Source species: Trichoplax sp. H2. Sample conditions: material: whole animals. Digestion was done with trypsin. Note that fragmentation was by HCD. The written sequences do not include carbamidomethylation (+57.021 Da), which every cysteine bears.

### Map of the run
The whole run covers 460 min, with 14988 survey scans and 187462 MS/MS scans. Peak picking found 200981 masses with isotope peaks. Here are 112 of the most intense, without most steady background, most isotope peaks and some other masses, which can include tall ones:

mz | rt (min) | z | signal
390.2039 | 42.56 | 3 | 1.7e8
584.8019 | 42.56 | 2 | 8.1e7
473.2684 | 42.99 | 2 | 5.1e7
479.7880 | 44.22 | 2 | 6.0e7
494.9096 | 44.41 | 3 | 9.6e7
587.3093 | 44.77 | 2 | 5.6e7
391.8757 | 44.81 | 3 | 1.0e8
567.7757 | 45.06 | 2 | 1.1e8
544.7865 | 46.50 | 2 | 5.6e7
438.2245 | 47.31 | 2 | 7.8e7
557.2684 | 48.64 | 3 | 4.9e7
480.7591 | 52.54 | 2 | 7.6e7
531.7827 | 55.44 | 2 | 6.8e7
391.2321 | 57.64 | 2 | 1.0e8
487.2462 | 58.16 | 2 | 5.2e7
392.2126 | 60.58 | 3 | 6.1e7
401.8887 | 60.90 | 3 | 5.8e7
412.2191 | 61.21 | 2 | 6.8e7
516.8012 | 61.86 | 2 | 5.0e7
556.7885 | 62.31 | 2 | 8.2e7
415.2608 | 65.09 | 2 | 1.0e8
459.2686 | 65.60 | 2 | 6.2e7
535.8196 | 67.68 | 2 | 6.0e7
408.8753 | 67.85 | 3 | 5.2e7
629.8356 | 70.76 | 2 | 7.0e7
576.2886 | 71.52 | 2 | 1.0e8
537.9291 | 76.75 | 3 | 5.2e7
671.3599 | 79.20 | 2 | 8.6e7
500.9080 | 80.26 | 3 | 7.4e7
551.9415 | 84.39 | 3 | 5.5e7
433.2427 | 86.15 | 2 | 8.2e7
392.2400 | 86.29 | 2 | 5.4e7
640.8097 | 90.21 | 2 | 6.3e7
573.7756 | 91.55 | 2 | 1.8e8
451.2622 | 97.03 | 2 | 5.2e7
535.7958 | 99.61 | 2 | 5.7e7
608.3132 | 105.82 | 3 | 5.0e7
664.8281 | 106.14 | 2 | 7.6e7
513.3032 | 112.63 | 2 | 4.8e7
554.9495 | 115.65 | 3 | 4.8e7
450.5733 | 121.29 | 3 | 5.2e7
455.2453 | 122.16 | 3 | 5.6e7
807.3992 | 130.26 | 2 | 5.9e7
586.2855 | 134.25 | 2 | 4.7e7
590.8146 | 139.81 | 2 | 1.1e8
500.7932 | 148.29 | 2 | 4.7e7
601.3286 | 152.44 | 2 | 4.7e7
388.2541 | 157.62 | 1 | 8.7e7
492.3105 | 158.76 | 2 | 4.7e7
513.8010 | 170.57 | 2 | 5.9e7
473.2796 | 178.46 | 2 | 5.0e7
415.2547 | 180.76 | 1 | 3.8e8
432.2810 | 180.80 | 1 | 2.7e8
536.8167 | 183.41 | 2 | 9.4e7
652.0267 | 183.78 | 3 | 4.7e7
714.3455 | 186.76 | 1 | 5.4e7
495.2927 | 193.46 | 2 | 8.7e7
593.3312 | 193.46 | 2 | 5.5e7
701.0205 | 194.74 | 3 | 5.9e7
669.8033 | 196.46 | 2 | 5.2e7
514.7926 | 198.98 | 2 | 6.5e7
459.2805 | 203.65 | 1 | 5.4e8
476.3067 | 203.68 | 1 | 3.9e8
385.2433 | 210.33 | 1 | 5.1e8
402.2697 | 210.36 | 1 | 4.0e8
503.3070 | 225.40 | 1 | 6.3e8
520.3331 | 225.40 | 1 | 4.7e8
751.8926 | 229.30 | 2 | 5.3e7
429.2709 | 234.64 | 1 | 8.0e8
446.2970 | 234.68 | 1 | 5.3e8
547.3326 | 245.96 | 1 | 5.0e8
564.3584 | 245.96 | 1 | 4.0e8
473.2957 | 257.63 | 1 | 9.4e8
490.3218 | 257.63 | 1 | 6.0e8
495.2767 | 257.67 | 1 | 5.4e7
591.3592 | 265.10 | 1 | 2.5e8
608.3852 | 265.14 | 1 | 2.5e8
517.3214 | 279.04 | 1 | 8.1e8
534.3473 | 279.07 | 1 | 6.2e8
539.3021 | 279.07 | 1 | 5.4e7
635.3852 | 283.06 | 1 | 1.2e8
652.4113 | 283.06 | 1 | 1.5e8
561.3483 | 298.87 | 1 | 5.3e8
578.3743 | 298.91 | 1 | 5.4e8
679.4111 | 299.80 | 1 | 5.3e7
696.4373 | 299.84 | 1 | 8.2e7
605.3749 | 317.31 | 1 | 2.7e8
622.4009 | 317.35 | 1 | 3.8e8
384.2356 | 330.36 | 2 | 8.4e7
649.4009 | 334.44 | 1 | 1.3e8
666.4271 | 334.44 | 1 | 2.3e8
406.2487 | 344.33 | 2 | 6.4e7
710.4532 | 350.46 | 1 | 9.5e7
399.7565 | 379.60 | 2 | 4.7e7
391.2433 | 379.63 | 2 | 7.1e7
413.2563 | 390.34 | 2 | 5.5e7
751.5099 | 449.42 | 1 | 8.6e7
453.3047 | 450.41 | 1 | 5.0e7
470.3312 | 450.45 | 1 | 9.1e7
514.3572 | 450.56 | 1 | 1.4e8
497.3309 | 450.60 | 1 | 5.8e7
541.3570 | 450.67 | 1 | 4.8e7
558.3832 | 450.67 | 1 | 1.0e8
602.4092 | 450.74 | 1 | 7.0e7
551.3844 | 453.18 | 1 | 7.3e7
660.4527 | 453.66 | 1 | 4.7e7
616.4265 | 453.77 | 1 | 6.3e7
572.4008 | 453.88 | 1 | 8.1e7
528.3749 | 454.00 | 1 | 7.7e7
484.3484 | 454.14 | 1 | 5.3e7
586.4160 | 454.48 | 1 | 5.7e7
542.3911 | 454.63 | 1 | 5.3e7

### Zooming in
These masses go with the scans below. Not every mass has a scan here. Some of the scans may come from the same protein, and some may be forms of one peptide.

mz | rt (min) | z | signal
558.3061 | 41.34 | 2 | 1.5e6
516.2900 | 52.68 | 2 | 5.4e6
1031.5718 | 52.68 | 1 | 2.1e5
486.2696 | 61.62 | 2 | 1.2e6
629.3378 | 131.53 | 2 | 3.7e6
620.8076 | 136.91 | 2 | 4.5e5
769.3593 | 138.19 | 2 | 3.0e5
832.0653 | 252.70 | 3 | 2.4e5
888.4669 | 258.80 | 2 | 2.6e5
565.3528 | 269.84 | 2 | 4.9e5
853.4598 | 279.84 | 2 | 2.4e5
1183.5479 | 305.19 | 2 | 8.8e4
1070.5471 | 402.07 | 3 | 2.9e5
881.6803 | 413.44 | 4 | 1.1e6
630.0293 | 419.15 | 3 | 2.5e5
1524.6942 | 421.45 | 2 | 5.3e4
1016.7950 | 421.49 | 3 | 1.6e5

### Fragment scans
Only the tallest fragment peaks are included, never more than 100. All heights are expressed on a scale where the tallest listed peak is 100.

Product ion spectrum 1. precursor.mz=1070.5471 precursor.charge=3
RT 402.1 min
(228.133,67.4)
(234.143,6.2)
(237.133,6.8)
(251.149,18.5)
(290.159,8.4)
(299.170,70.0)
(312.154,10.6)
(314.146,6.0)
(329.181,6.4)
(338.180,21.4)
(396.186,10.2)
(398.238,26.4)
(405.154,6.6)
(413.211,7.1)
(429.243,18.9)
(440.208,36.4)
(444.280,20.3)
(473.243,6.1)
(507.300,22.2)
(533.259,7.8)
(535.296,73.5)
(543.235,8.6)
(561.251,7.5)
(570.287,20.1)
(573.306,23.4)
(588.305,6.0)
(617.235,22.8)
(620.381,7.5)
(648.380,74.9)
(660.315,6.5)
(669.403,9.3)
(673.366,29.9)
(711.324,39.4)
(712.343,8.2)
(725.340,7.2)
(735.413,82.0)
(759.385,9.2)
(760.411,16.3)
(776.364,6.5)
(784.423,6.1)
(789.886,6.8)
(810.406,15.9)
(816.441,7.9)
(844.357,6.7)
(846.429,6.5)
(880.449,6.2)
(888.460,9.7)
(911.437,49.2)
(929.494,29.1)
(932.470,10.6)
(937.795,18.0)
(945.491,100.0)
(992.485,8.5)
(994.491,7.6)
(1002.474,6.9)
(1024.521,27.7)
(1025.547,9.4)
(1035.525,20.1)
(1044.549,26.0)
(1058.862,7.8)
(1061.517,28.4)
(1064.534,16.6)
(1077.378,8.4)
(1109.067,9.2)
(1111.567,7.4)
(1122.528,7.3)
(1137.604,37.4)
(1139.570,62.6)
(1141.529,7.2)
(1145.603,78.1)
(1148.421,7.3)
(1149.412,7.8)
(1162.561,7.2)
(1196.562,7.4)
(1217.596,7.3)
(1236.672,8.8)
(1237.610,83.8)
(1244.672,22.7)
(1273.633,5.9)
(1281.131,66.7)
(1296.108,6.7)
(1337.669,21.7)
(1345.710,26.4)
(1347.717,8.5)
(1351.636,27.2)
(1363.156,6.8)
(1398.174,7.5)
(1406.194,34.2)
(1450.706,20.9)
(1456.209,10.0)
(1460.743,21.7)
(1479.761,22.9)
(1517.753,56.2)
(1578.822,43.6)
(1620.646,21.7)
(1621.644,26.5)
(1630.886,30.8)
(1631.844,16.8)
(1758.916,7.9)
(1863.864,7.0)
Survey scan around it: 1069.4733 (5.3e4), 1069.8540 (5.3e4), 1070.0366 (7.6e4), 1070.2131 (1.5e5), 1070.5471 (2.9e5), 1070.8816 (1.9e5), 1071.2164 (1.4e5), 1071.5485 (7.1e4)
Call: NLAVHLSPCFPDVQLGDTVTVGQCRPLSK picked at isotope +1 [firm]
Source protein: Small ribosomal subunit protein uS17 (TRIADDRAFT_38115, B3S5R7, Trichoplax adhaerens)
Annotation: [(228.133, "b2"), (234.143, "y2"), (237.133, "VH internal"), (251.149, "HL internal"), (299.170, "b3"), (312.154, "PDV internal"), (338.180, "HLS internal"), (398.238, "b4"), (405.154, "PCF internal"), (440.208, "PDVQ internal"), (444.280, "y4"), (473.243, "y8^2+"), (507.300, "a5"), (535.296, "b5"), (570.287, "b10^2+"), (573.306, "y10^2+"), (617.235, "PCFPD internal"), (620.381, "a6"), (648.380, "b6"), (673.366, "y12^2+"), (735.413, "b7"), (759.385, "y14^2+"), (760.411, "y6"), (789.886, "b14^2+"), (846.429, "b15^2+"), (888.460, "y7"), (929.494, "y17^2+"), (945.491, "y8"), (992.485, "b9"), (1035.525, "y19^2+"), (1044.549, "y9"), (1064.534, "precursor-NH3^3+"), (1109.067, "y20^2+"), (1111.567, "a10"), (1122.528, "b10-NH3"), (1139.570, "b10"), (1145.603, "y10"), (1237.610, "y22^2+"), (1244.672, "y11"), (1281.131, "y23^2+"), (1296.108, "b24-H2O^2+"), (1337.669, "y24^2+"), (1345.710, "y12"), (1351.636, "b12"), (1406.194, "y25^2+"), (1450.706, "b13"), (1460.743, "y13"), (1517.753, "y14"), (1758.916, "y16")]

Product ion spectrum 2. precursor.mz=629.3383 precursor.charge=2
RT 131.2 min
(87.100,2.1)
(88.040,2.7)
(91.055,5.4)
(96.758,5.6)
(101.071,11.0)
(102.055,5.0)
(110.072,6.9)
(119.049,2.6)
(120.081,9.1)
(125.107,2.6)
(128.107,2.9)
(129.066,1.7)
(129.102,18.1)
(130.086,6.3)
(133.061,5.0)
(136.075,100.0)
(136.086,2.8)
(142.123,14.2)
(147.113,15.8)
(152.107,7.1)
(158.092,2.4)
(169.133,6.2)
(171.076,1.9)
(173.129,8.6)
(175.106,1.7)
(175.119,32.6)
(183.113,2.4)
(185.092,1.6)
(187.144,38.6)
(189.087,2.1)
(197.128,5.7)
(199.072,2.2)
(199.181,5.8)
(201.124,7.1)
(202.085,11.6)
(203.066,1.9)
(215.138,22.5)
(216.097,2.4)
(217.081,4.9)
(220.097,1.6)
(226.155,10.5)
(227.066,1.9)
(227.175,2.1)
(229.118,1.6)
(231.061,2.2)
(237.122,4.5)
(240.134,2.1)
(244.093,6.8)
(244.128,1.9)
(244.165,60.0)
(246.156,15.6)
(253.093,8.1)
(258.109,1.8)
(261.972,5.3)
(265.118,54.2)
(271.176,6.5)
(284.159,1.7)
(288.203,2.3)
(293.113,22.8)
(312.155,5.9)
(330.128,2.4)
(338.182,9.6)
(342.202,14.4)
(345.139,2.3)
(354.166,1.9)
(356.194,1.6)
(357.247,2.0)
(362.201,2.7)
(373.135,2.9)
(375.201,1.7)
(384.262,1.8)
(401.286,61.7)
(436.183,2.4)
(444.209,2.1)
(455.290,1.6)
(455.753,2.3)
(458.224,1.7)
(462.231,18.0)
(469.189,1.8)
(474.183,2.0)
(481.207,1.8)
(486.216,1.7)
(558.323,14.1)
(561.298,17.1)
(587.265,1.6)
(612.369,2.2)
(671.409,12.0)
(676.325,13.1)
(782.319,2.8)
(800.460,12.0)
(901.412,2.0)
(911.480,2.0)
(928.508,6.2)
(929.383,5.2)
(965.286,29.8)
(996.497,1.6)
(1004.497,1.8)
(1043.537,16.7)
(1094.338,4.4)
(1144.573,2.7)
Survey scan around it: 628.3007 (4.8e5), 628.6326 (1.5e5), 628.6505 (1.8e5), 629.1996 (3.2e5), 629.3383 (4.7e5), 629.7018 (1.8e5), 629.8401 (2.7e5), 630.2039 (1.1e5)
Call: LTDQELSNIPK [firm]
Source protein: Prefoldin subunit 1 (TRIADDRAFT_59152, B3S4N6, Trichoplax adhaerens)
Annotation: [(88.040, "D immonium"), (101.071, "Q immonium"), (102.055, "E immonium"), (129.102, "y1-H2O"), (130.086, "y1-NH3"), (147.113, "y1"), (187.144, "a2"), (197.128, "b2-H2O"), (215.138, "b2"), (226.155, "y2-H2O"), (244.165, "y2"), (312.155, "b3-H2O"), (345.139, "TDQ internal"), (357.247, "y3"), (373.135, "DQE internal"), (444.209, "ELSN internal"), (455.753, "y8-H2O^2+"), (458.224, "b4"), (474.183, "TDQE internal"), (486.216, "DQEL internal"), (558.323, "y5"), (587.265, "b5"), (671.409, "y6"), (800.460, "y7"), (901.412, "b8"), (911.480, "y8-NH3"), (928.508, "y8"), (996.497, "b9-H2O"), (1043.537, "y9"), (1144.573, "y10")]

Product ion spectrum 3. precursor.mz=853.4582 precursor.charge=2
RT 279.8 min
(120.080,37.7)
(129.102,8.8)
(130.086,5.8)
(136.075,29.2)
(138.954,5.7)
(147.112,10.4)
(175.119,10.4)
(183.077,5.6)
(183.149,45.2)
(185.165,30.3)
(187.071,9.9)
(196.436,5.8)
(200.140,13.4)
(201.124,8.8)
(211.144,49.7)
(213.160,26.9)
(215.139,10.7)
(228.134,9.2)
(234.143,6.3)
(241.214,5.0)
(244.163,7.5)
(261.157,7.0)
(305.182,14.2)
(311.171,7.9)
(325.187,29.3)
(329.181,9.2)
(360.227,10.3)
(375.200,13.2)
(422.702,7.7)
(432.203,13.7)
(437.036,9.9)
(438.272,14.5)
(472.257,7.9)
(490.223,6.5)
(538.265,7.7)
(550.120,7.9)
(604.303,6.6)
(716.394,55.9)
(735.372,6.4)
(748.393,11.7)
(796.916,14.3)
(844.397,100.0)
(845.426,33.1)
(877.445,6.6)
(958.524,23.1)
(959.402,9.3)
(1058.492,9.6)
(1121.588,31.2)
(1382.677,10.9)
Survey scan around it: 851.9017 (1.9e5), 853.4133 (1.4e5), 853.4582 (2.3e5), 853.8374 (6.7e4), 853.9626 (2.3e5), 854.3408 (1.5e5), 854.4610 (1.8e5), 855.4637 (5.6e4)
Call: LPINFYIEPNSLASK [firm]
Source protein: Carboxylic ester hydrolase (TRIADDRAFT_32073, B3SA26, Trichoplax adhaerens)
Annotation: [(120.080, "F immonium"), (129.102, "y1-H2O"), (130.086, "y1-NH3"), (136.075, "Y immonium"), (147.112, "y1"), (183.149, "a2"), (200.140, "IN-CO internal"), (201.124, "SL internal"), (211.144, "b2"), (228.134, "IN internal"), (234.143, "y2"), (305.182, "y3"), (325.187, "PIN internal"), (375.200, "INF internal"), (438.272, "b4"), (472.257, "PINF internal"), (538.265, "INFY internal"), (716.394, "y7"), (748.393, "b6"), (796.916, "y14^2+"), (845.426, "y8"), (958.524, "y9"), (1121.588, "y10"), (1382.677, "y12")]

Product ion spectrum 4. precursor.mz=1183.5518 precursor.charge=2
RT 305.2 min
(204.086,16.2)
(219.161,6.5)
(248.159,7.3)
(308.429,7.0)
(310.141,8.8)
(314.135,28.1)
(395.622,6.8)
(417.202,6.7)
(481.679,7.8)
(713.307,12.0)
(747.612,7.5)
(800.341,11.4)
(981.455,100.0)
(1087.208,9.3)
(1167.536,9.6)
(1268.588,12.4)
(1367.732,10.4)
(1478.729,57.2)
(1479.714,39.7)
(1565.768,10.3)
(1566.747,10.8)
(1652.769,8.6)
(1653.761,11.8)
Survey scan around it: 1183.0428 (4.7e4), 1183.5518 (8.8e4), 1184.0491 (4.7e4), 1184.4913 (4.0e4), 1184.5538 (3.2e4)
Call: N(deam)GNPTDLSSPITWPEYTQDTK picked at isotope +1 [fair] or NGN(deam)PTDLSSPITWPEYTQDTK picked at isotope +1 [speculative]
Source protein: Carboxylic ester hydrolase (TRIADDRAFT_32073, B3SA26, Trichoplax adhaerens)
Annotation (first sequence): [(248.159, "y2"), (314.135, "PTD internal"), (417.202, "TDLS internal"), (713.307, "b7"), (800.341, "b8"), (981.455, "y8"), (1167.536, "y9"), (1268.588, "y10"), (1478.729, "y12"), (1565.768, "y13"), (1652.769, "y14"), (1653.761, "y14 isotope")]

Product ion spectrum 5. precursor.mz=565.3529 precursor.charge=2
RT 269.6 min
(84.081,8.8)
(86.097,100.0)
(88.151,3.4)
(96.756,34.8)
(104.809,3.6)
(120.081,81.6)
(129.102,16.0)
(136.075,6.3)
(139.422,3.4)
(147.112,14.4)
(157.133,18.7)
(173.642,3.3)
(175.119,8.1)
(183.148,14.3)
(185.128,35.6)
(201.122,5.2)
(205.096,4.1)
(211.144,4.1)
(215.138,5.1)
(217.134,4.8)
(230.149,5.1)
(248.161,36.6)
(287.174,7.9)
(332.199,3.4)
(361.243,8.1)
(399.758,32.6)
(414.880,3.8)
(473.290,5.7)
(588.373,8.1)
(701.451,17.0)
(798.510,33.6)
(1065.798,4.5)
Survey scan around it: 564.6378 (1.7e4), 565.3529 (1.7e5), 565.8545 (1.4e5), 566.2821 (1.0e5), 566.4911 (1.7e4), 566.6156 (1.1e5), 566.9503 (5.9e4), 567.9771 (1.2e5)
Call: IAFPISLAVAK [good]
Source protein: Carboxylic ester hydrolase (TRIADDRAFT_32073, B3SA26, Trichoplax adhaerens)
Annotation: [(84.081, "K-NH3 immonium"), (86.097, "L/I immonium"), (120.081, "F immonium"), (129.102, "y1-H2O"), (147.112, "y1"), (157.133, "a2"), (183.148, "PI-CO internal"), (185.128, "b2"), (201.122, "y2-NH3"), (211.144, "PI internal"), (332.199, "b3"), (399.758, "y8^2+"), (473.290, "y9^2+"), (588.373, "y6"), (701.451, "y7"), (798.510, "y8")]

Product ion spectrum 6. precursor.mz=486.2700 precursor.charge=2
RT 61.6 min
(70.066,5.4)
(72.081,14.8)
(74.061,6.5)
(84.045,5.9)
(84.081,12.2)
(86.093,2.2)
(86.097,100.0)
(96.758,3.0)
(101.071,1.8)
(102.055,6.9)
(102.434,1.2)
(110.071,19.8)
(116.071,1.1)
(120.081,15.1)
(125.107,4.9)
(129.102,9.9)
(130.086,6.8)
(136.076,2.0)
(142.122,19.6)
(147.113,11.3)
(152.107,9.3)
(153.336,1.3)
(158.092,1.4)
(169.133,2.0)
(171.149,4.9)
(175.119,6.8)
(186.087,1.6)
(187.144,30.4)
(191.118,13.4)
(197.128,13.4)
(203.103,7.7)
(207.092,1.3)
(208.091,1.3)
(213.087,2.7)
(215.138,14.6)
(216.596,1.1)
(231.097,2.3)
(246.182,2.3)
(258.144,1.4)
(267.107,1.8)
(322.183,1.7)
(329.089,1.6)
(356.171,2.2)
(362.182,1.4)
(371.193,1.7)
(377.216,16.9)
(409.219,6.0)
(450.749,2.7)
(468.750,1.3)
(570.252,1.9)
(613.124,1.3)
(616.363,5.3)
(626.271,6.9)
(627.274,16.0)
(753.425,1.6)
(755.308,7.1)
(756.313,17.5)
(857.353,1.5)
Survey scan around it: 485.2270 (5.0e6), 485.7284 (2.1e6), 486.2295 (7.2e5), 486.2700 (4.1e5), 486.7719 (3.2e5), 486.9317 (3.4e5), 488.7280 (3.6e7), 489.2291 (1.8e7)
Call: AFHELQVK [fair]
Source protein: Prefoldin subunit 1 (TRIADDRAFT_59152, B3S4N6, Trichoplax adhaerens), if the peptide is right
Annotation: [(72.081, "V immonium"), (84.045, "E-H2O immonium"), (84.081, "K-NH3 immonium"), (86.097, "L/I immonium"), (101.071, "Q immonium"), (102.055, "E immonium"), (110.071, "H immonium"), (120.081, "F immonium"), (129.102, "y1-H2O"), (130.086, "y1-NH3"), (147.113, "y1"), (191.118, "a2"), (246.182, "y2"), (267.107, "HE internal"), (356.171, "b3"), (371.193, "ELQ internal"), (377.216, "y6^2+"), (450.749, "y7^2+"), (616.363, "y5"), (753.425, "y6")]

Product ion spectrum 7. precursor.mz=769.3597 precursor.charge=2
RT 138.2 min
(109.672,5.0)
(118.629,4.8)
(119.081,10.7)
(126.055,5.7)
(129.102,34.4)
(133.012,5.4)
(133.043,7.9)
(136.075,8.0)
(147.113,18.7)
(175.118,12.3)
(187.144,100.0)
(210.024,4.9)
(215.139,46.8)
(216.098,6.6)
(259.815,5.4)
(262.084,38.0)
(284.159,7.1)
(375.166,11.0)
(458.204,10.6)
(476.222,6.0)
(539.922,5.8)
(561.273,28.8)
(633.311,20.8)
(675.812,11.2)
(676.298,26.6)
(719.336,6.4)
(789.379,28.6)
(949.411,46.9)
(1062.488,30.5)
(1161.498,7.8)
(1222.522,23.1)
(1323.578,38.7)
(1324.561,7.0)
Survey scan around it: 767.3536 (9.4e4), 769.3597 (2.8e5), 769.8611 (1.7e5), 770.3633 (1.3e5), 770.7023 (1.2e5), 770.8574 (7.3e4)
Call: TITCLCLDNSGQR [firm]
Source protein: U3 small nucleolar RNA-associated protein 15 homolog (TRIADDRAFT_30805, B3S863, Trichoplax adhaerens)
Annotation: [(133.043, "C(cam) immonium"), (175.118, "y1"), (187.144, "a2"), (215.139, "b2"), (262.084, "TC internal"), (375.166, "ITC internal"), (458.204, "b4-H2O"), (476.222, "b4"), (561.273, "y5"), (676.298, "y6"), (789.379, "y7"), (949.411, "y8"), (1062.488, "y9"), (1161.498, "b10-NH3"), (1222.522, "y10"), (1323.578, "y11")]

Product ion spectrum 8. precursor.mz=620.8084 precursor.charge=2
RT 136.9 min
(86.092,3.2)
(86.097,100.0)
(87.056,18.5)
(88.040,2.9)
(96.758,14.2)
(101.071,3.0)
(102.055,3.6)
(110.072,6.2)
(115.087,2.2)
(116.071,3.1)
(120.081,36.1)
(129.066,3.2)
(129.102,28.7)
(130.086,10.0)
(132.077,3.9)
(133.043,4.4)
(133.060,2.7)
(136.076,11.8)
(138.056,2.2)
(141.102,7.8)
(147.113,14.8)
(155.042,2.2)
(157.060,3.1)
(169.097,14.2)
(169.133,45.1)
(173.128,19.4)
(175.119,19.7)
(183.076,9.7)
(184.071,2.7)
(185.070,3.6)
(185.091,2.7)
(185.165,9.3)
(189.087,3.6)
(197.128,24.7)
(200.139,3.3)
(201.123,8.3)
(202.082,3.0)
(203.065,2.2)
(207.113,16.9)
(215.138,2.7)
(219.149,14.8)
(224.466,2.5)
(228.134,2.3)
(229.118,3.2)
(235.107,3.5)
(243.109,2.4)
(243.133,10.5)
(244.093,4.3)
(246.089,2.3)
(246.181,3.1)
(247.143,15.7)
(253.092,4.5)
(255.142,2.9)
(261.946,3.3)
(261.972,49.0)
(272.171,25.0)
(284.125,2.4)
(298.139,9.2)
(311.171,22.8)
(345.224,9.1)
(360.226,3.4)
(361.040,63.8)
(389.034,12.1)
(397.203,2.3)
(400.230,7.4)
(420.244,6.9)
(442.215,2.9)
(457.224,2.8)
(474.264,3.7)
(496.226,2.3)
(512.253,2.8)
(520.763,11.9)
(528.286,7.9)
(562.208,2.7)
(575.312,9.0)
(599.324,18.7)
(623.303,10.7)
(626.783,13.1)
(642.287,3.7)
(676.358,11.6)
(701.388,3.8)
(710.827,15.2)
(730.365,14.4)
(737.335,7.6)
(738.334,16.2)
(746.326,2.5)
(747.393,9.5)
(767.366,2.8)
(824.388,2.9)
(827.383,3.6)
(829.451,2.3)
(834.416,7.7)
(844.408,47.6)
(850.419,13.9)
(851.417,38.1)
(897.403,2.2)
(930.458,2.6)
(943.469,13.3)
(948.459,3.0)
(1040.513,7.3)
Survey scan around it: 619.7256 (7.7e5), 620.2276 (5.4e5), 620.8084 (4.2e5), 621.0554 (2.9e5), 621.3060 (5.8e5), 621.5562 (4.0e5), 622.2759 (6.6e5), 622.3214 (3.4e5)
Call: (ac)-SAPVNMAQQPR [firm]
Source protein: Uncharacterized protein (TRIADDRAFT_64326, B3SA69, Trichoplax adhaerens)
Annotation: [(87.056, "N immonium"), (101.071, "Q immonium"), (102.055, "a1"), (175.119, "y1"), (183.076, "b2-H2O"), (255.142, "y2-NH3"), (272.171, "y2"), (298.139, "b3"), (397.203, "b4"), (400.230, "y3"), (512.253, "y9-NH3^2+"), (520.763, "y9^2+"), (528.286, "y4"), (599.324, "y5"), (642.287, "b6"), (730.365, "y6"), (827.383, "y7-NH3"), (844.408, "y7"), (943.469, "y8"), (1040.513, "y9")]

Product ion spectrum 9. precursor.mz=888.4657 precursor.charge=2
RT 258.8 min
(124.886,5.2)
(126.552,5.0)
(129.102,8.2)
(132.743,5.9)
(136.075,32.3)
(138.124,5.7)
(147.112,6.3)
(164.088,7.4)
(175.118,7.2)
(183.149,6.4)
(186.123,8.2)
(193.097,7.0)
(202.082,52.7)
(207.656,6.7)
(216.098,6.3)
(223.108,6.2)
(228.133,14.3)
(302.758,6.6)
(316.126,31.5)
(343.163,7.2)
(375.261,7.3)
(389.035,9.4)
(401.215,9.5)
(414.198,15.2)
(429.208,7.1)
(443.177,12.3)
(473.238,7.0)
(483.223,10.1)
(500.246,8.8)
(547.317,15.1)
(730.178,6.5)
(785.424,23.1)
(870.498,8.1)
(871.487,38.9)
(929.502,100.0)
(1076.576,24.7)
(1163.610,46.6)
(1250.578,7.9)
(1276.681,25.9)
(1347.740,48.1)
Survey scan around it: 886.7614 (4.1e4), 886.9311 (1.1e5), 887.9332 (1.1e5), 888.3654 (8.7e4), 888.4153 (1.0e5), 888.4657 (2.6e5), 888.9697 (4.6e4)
Call: SNNIALSFPVADASTIR [firm]
Source protein: Carboxylic ester hydrolase (TRIADDRAFT_32073, B3SA26, Trichoplax adhaerens)
Annotation: [(175.118, "y1"), (202.082, "b2"), (228.133, "NI internal"), (316.126, "b3"), (401.215, "a4"), (429.208, "b4"), (483.223, "b5-NH3"), (500.246, "b5"), (547.317, "y5"), (929.502, "y9"), (1076.576, "y10"), (1163.610, "y11"), (1276.681, "y12"), (1347.740, "y13")]

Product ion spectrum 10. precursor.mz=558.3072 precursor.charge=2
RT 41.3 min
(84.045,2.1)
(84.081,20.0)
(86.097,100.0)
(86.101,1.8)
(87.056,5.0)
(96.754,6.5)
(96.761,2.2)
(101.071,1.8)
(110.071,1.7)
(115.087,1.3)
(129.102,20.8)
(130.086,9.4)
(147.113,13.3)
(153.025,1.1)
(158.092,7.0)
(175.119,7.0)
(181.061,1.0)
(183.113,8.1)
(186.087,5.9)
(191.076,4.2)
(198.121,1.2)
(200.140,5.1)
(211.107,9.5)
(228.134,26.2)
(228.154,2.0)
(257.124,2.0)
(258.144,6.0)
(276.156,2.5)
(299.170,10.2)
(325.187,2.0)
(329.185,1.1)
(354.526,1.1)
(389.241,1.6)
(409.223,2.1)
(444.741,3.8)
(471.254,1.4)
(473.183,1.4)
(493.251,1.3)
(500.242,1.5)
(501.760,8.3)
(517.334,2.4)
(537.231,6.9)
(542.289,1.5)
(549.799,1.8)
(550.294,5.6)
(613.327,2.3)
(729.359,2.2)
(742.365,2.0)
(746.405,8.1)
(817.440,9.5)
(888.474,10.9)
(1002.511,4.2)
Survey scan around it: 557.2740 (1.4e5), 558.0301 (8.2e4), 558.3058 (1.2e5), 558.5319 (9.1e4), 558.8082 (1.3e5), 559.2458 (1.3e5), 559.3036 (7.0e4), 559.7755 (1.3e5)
Call: INAANDKIEK [firm]
Source protein: Prefoldin subunit 1 (TRIADDRAFT_59152, B3S4N6, Trichoplax adhaerens)
Annotation: [(84.045, "E-H2O immonium"), (84.081, "K-NH3 immonium"), (86.097, "L/I immonium"), (87.056, "N immonium"), (129.102, "y1-H2O"), (130.086, "y1-NH3"), (147.113, "y1"), (158.092, "NA-CO internal"), (186.087, "NA internal"), (200.140, "a2"), (211.107, "b2-NH3"), (228.134, "b2"), (257.124, "NAA internal"), (258.144, "y2-H2O"), (276.156, "y2"), (299.170, "b3"), (389.241, "y3"), (409.223, "y7^2+"), (444.741, "y8^2+"), (471.254, "NDKI internal"), (493.251, "y9-NH3^2+"), (501.760, "y9^2+"), (517.334, "y4"), (549.799, "precursor-NH3^2+"), (746.405, "y6"), (817.440, "y7"), (888.474, "y8"), (1002.511, "y9")]

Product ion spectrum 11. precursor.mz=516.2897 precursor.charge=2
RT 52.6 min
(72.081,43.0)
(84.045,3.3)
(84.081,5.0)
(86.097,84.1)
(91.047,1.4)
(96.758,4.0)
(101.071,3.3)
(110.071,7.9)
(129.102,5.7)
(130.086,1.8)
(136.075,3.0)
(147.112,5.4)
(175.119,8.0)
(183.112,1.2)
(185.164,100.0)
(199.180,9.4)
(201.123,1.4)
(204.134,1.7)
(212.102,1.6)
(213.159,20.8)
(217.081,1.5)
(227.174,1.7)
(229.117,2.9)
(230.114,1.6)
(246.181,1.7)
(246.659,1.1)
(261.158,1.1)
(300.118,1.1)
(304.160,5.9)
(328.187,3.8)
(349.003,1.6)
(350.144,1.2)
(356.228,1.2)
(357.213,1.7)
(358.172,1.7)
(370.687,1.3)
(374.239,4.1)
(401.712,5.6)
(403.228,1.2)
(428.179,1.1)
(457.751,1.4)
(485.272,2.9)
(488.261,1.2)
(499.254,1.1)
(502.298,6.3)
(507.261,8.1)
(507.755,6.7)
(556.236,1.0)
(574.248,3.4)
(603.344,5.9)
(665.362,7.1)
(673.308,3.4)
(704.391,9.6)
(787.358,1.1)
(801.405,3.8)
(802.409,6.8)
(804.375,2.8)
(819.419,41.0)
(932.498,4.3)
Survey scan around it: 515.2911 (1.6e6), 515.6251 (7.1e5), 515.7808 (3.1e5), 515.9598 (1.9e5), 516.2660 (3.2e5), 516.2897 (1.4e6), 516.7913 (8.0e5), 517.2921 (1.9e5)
Call: VIDTTQQVK [firm]
Source protein: Prefoldin subunit 1 (TRIADDRAFT_59152, B3S4N6, Trichoplax adhaerens)
Annotation: [(72.081, "V immonium"), (84.045, "Q-NH3 immonium"), (84.081, "K-NH3 immonium"), (86.097, "L/I immonium"), (101.071, "Q immonium"), (129.102, "y1-H2O"), (130.086, "y1-NH3"), (147.112, "y1"), (185.164, "a2"), (201.123, "ID-CO internal"), (212.102, "TQ-H2O internal"), (213.159, "b2"), (217.081, "DT internal"), (229.117, "ID internal"), (230.114, "TQ internal"), (246.181, "y2"), (328.187, "b3"), (356.228, "y3-H2O"), (357.213, "y3-NH3"), (358.172, "TQQ internal"), (374.239, "y3"), (457.751, "y8-H2O^2+"), (485.272, "y4-NH3"), (502.298, "y4"), (603.344, "y5"), (704.391, "y6"), (801.405, "y7-H2O"), (819.419, "y7"), (932.498, "y8")]

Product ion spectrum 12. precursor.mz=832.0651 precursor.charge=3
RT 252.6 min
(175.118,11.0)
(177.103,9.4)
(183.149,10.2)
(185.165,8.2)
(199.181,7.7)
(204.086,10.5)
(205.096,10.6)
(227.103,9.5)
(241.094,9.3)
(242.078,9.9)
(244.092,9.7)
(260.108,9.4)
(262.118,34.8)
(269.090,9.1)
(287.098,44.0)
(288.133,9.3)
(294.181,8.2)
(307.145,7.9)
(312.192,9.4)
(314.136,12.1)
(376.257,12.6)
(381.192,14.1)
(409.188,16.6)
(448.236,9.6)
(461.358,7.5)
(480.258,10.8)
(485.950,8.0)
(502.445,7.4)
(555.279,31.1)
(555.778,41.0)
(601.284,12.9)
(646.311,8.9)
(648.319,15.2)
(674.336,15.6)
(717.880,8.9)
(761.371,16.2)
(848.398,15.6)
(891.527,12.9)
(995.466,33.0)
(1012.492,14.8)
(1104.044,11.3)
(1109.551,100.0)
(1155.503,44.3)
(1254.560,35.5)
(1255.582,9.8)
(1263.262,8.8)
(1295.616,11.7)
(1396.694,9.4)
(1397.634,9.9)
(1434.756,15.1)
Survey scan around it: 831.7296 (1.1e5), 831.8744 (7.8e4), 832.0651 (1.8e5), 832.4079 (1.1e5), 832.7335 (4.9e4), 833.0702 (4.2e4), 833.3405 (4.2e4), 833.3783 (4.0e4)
Call: N(deam)GNPTDLSSPITWPEYTQDTKK picked at isotope +1 [fair] or NGN(deam)PTDLSSPITWPEYTQDTKK picked at isotope +1 [speculative]
Source protein: Carboxylic ester hydrolase (TRIADDRAFT_32073, B3SA26, Trichoplax adhaerens)
Annotation (first sequence): [(269.090, "b3-H2O"), (287.098, "b3"), (294.181, "PIT-H2O internal"), (312.192, "PIT internal"), (314.136, "PTD internal"), (376.257, "y3"), (555.279, "y9^2+"), (555.778, "y9^2+ isotope"), (601.284, "PTDLSS internal"), (648.319, "y10^2+"), (995.466, "y8-NH3"), (1012.492, "y8"), (1104.044, "y19^2+"), (1109.551, "y9"), (1295.616, "y10"), (1396.694, "y11")]

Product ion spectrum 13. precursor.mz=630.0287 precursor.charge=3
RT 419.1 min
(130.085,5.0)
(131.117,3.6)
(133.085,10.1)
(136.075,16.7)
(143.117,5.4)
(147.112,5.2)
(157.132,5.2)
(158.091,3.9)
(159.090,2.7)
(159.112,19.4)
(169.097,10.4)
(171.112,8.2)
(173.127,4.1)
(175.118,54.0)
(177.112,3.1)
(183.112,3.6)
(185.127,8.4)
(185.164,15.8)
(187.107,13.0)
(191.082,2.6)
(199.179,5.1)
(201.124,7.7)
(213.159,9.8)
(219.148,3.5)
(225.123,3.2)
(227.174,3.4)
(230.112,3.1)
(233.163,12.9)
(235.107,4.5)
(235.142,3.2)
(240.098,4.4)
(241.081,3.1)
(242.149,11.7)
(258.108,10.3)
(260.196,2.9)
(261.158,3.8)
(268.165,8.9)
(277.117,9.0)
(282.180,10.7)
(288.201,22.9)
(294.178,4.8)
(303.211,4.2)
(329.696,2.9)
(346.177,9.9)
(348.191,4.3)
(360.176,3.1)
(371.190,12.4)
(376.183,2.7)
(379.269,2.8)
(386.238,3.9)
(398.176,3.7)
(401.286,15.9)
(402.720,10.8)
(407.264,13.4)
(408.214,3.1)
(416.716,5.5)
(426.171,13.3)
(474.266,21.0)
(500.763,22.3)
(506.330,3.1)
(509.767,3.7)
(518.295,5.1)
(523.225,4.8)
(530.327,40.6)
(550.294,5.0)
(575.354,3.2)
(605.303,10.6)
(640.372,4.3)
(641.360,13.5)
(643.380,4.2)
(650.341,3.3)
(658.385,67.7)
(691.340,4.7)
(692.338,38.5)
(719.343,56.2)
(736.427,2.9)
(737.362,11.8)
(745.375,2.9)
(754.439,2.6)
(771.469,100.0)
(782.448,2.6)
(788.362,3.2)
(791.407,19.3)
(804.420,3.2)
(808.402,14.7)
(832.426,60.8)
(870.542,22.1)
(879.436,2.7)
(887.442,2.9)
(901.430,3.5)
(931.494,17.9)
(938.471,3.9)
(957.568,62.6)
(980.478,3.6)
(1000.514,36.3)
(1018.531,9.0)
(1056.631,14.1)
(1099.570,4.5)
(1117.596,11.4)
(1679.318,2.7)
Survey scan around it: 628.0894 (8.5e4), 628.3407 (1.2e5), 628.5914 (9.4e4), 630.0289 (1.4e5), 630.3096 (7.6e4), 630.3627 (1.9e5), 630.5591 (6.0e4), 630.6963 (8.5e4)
Call: SSNHPPVIVSVIQELIR [firm]
Source protein: U3 small nucleolar RNA-associated protein 15 homolog (TRIADDRAFT_30805, B3S863, Trichoplax adhaerens)
Annotation: [(158.091, "y1-NH3"), (159.112, "VS-CO internal"), (169.097, "VS-H2O internal"), (175.118, "y1"), (185.164, "VI-CO internal"), (187.107, "VS internal"), (199.179, "LI-CO internal"), (213.159, "VI internal"), (227.174, "LI internal"), (230.112, "QE-CO internal"), (240.098, "QE-H2O internal"), (242.149, "IQ internal"), (258.108, "QE internal"), (288.201, "y2"), (294.178, "PPV internal"), (329.696, "y5^2+"), (360.176, "b7^2+"), (371.190, "IQE internal"), (386.238, "y6^2+"), (398.176, "a4"), (401.286, "y3"), (407.264, "PPVI internal"), (416.716, "b8^2+"), (426.171, "b4"), (500.763, "b10-H2O^2+"), (506.330, "PPVIV internal"), (509.767, "b10^2+"), (523.225, "b5"), (530.327, "y4"), (550.294, "b11-H2O^2+"), (640.372, "y5-H2O"), (641.360, "y5-NH3"), (658.385, "y5"), (719.343, "b7"), (754.439, "y6-NH3"), (771.469, "y6"), (832.426, "b8"), (870.542, "y7"), (931.494, "b9"), (957.568, "y8"), (1000.514, "b10-H2O"), (1018.531, "b10"), (1056.631, "y9"), (1117.596, "b11")]

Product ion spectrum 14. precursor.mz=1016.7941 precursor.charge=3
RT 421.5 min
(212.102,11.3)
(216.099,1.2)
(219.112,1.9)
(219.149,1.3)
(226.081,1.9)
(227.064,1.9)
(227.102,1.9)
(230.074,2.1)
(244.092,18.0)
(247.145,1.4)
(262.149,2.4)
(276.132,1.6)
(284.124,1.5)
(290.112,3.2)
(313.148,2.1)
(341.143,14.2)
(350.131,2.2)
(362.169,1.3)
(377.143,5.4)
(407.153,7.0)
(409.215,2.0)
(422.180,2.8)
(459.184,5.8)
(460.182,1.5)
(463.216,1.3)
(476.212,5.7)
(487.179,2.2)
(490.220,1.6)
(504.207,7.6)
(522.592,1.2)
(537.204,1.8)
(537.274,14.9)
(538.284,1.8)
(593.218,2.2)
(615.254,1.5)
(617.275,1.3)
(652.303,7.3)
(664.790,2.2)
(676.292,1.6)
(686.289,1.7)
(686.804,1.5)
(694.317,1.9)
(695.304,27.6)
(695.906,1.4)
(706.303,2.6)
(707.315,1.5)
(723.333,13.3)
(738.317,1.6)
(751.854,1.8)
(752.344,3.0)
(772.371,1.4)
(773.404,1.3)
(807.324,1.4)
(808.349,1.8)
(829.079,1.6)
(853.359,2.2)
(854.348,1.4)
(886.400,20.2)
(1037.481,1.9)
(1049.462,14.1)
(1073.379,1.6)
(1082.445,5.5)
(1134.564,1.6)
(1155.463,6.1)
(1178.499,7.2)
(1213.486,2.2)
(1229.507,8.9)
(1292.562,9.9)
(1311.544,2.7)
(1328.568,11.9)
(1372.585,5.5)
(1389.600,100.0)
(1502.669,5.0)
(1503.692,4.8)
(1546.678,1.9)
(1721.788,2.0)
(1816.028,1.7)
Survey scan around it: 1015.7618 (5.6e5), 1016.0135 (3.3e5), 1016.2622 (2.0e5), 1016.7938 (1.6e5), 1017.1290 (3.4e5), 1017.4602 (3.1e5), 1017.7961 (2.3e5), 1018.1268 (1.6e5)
Call: DQYGELFNDFVFAIPNEYYADQFSR [firm]
Source protein: Carboxylic ester hydrolase (TRIADDRAFT_32073, B3SA26, Trichoplax adhaerens)
Annotation: [(212.102, "PN internal"), (216.099, "a2"), (219.112, "FA internal"), (219.149, "FV-CO internal"), (226.081, "b2-H2O"), (227.064, "b2-NH3"), (230.074, "ND internal"), (244.092, "b2"), (247.145, "FV internal"), (262.149, "y2"), (276.132, "QF internal"), (341.143, "PNE internal"), (350.131, "YGE internal"), (362.169, "y6^2+"), (377.143, "FND internal"), (407.153, "b3"), (409.215, "y3"), (463.216, "YGEL internal"), (476.212, "NDFV internal"), (504.207, "PNEY internal"), (537.274, "y4"), (593.218, "b5"), (652.303, "y5"), (686.289, "y11-H2O^2+"), (695.304, "y11^2+"), (706.303, "b6"), (723.333, "y6"), (751.854, "y12^2+"), (853.359, "b7"), (886.400, "y7"), (1049.462, "y8"), (1082.445, "b9"), (1178.499, "y9"), (1229.507, "b10"), (1292.562, "y10"), (1311.544, "b11-NH3"), (1328.568, "b11"), (1372.585, "y11-NH3"), (1389.600, "y11"), (1502.669, "y12"), (1546.678, "b13")]

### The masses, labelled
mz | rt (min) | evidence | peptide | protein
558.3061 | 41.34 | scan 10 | INAANDKIEK | Prefoldin subunit 1 (B3S4N6)
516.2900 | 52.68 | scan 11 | VIDTTQQVK | Prefoldin subunit 1 (B3S4N6)
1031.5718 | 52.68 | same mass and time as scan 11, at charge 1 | VIDTTQQVK | Prefoldin subunit 1 (B3S4N6)
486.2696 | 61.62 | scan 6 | AFHELQVK (uncertain) | Prefoldin subunit 1 (B3S4N6), if the peptide is right
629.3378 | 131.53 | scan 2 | LTDQELSNIPK | Prefoldin subunit 1 (B3S4N6)
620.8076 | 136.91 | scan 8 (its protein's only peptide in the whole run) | (ac)-SAPVNMAQQPR | Uncharacterized protein (B3SA69) (rests on one peptide)
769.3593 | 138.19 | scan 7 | TITCLCLDNSGQR | U3 small nucleolar RNA-associated protein 15 homolog (B3S863)
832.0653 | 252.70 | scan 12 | N(deam)GNPTDLSSPITWPEYTQDTKK picked at isotope +1 (uncertain) | Carboxylic ester hydrolase (B3SA26)
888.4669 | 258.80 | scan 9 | SNNIALSFPVADASTIR | Carboxylic ester hydrolase (B3SA26)
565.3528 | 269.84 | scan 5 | IAFPISLAVAK | Carboxylic ester hydrolase (B3SA26)
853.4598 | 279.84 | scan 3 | LPINFYIEPNSLASK | Carboxylic ester hydrolase (B3SA26)
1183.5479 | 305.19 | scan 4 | N(deam)GNPTDLSSPITWPEYTQDTK picked at isotope +1 (uncertain) | Carboxylic ester hydrolase (B3SA26)
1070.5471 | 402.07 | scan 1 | NLAVHLSPCFPDVQLGDTVTVGQCRPLSK picked at isotope +1 | Small ribosomal subunit protein uS17 (B3S5R7)
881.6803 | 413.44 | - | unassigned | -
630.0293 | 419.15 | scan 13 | SSNHPPVIVSVIQELIR | U3 small nucleolar RNA-associated protein 15 homolog (B3S863)
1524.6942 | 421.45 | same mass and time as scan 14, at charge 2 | DQYGELFNDFVFAIPNEYYADQFSR | Carboxylic ester hydrolase (B3SA26)
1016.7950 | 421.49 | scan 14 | DQYGELFNDFVFAIPNEYYADQFSR | Carboxylic ester hydrolase (B3SA26)

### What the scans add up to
- Scans 2, 10 and 11: 3 peptides of Prefoldin subunit 1 (TRIADDRAFT_59152, B3S4N6, Trichoplax adhaerens). These scans cover residues 44-52, 70-80 and 108-117 of its 121 residues. Scan 6 may belong here too.
- Scans 3, 4, 5, 9, 12 and 14: 6 peptides of Carboxylic ester hydrolase (TRIADDRAFT_32073, B3SA26, Trichoplax adhaerens). These scans cover residues 73-87, 241-251, 292-308, 393-417 and 486-507 of its 594 residues.
- Scans 7 and 13: 2 peptides of U3 small nucleolar RNA-associated protein 15 homolog (TRIADDRAFT_30805, B3S863, Trichoplax adhaerens). These scans cover residues 250-262 and 385-401 of its 506 residues.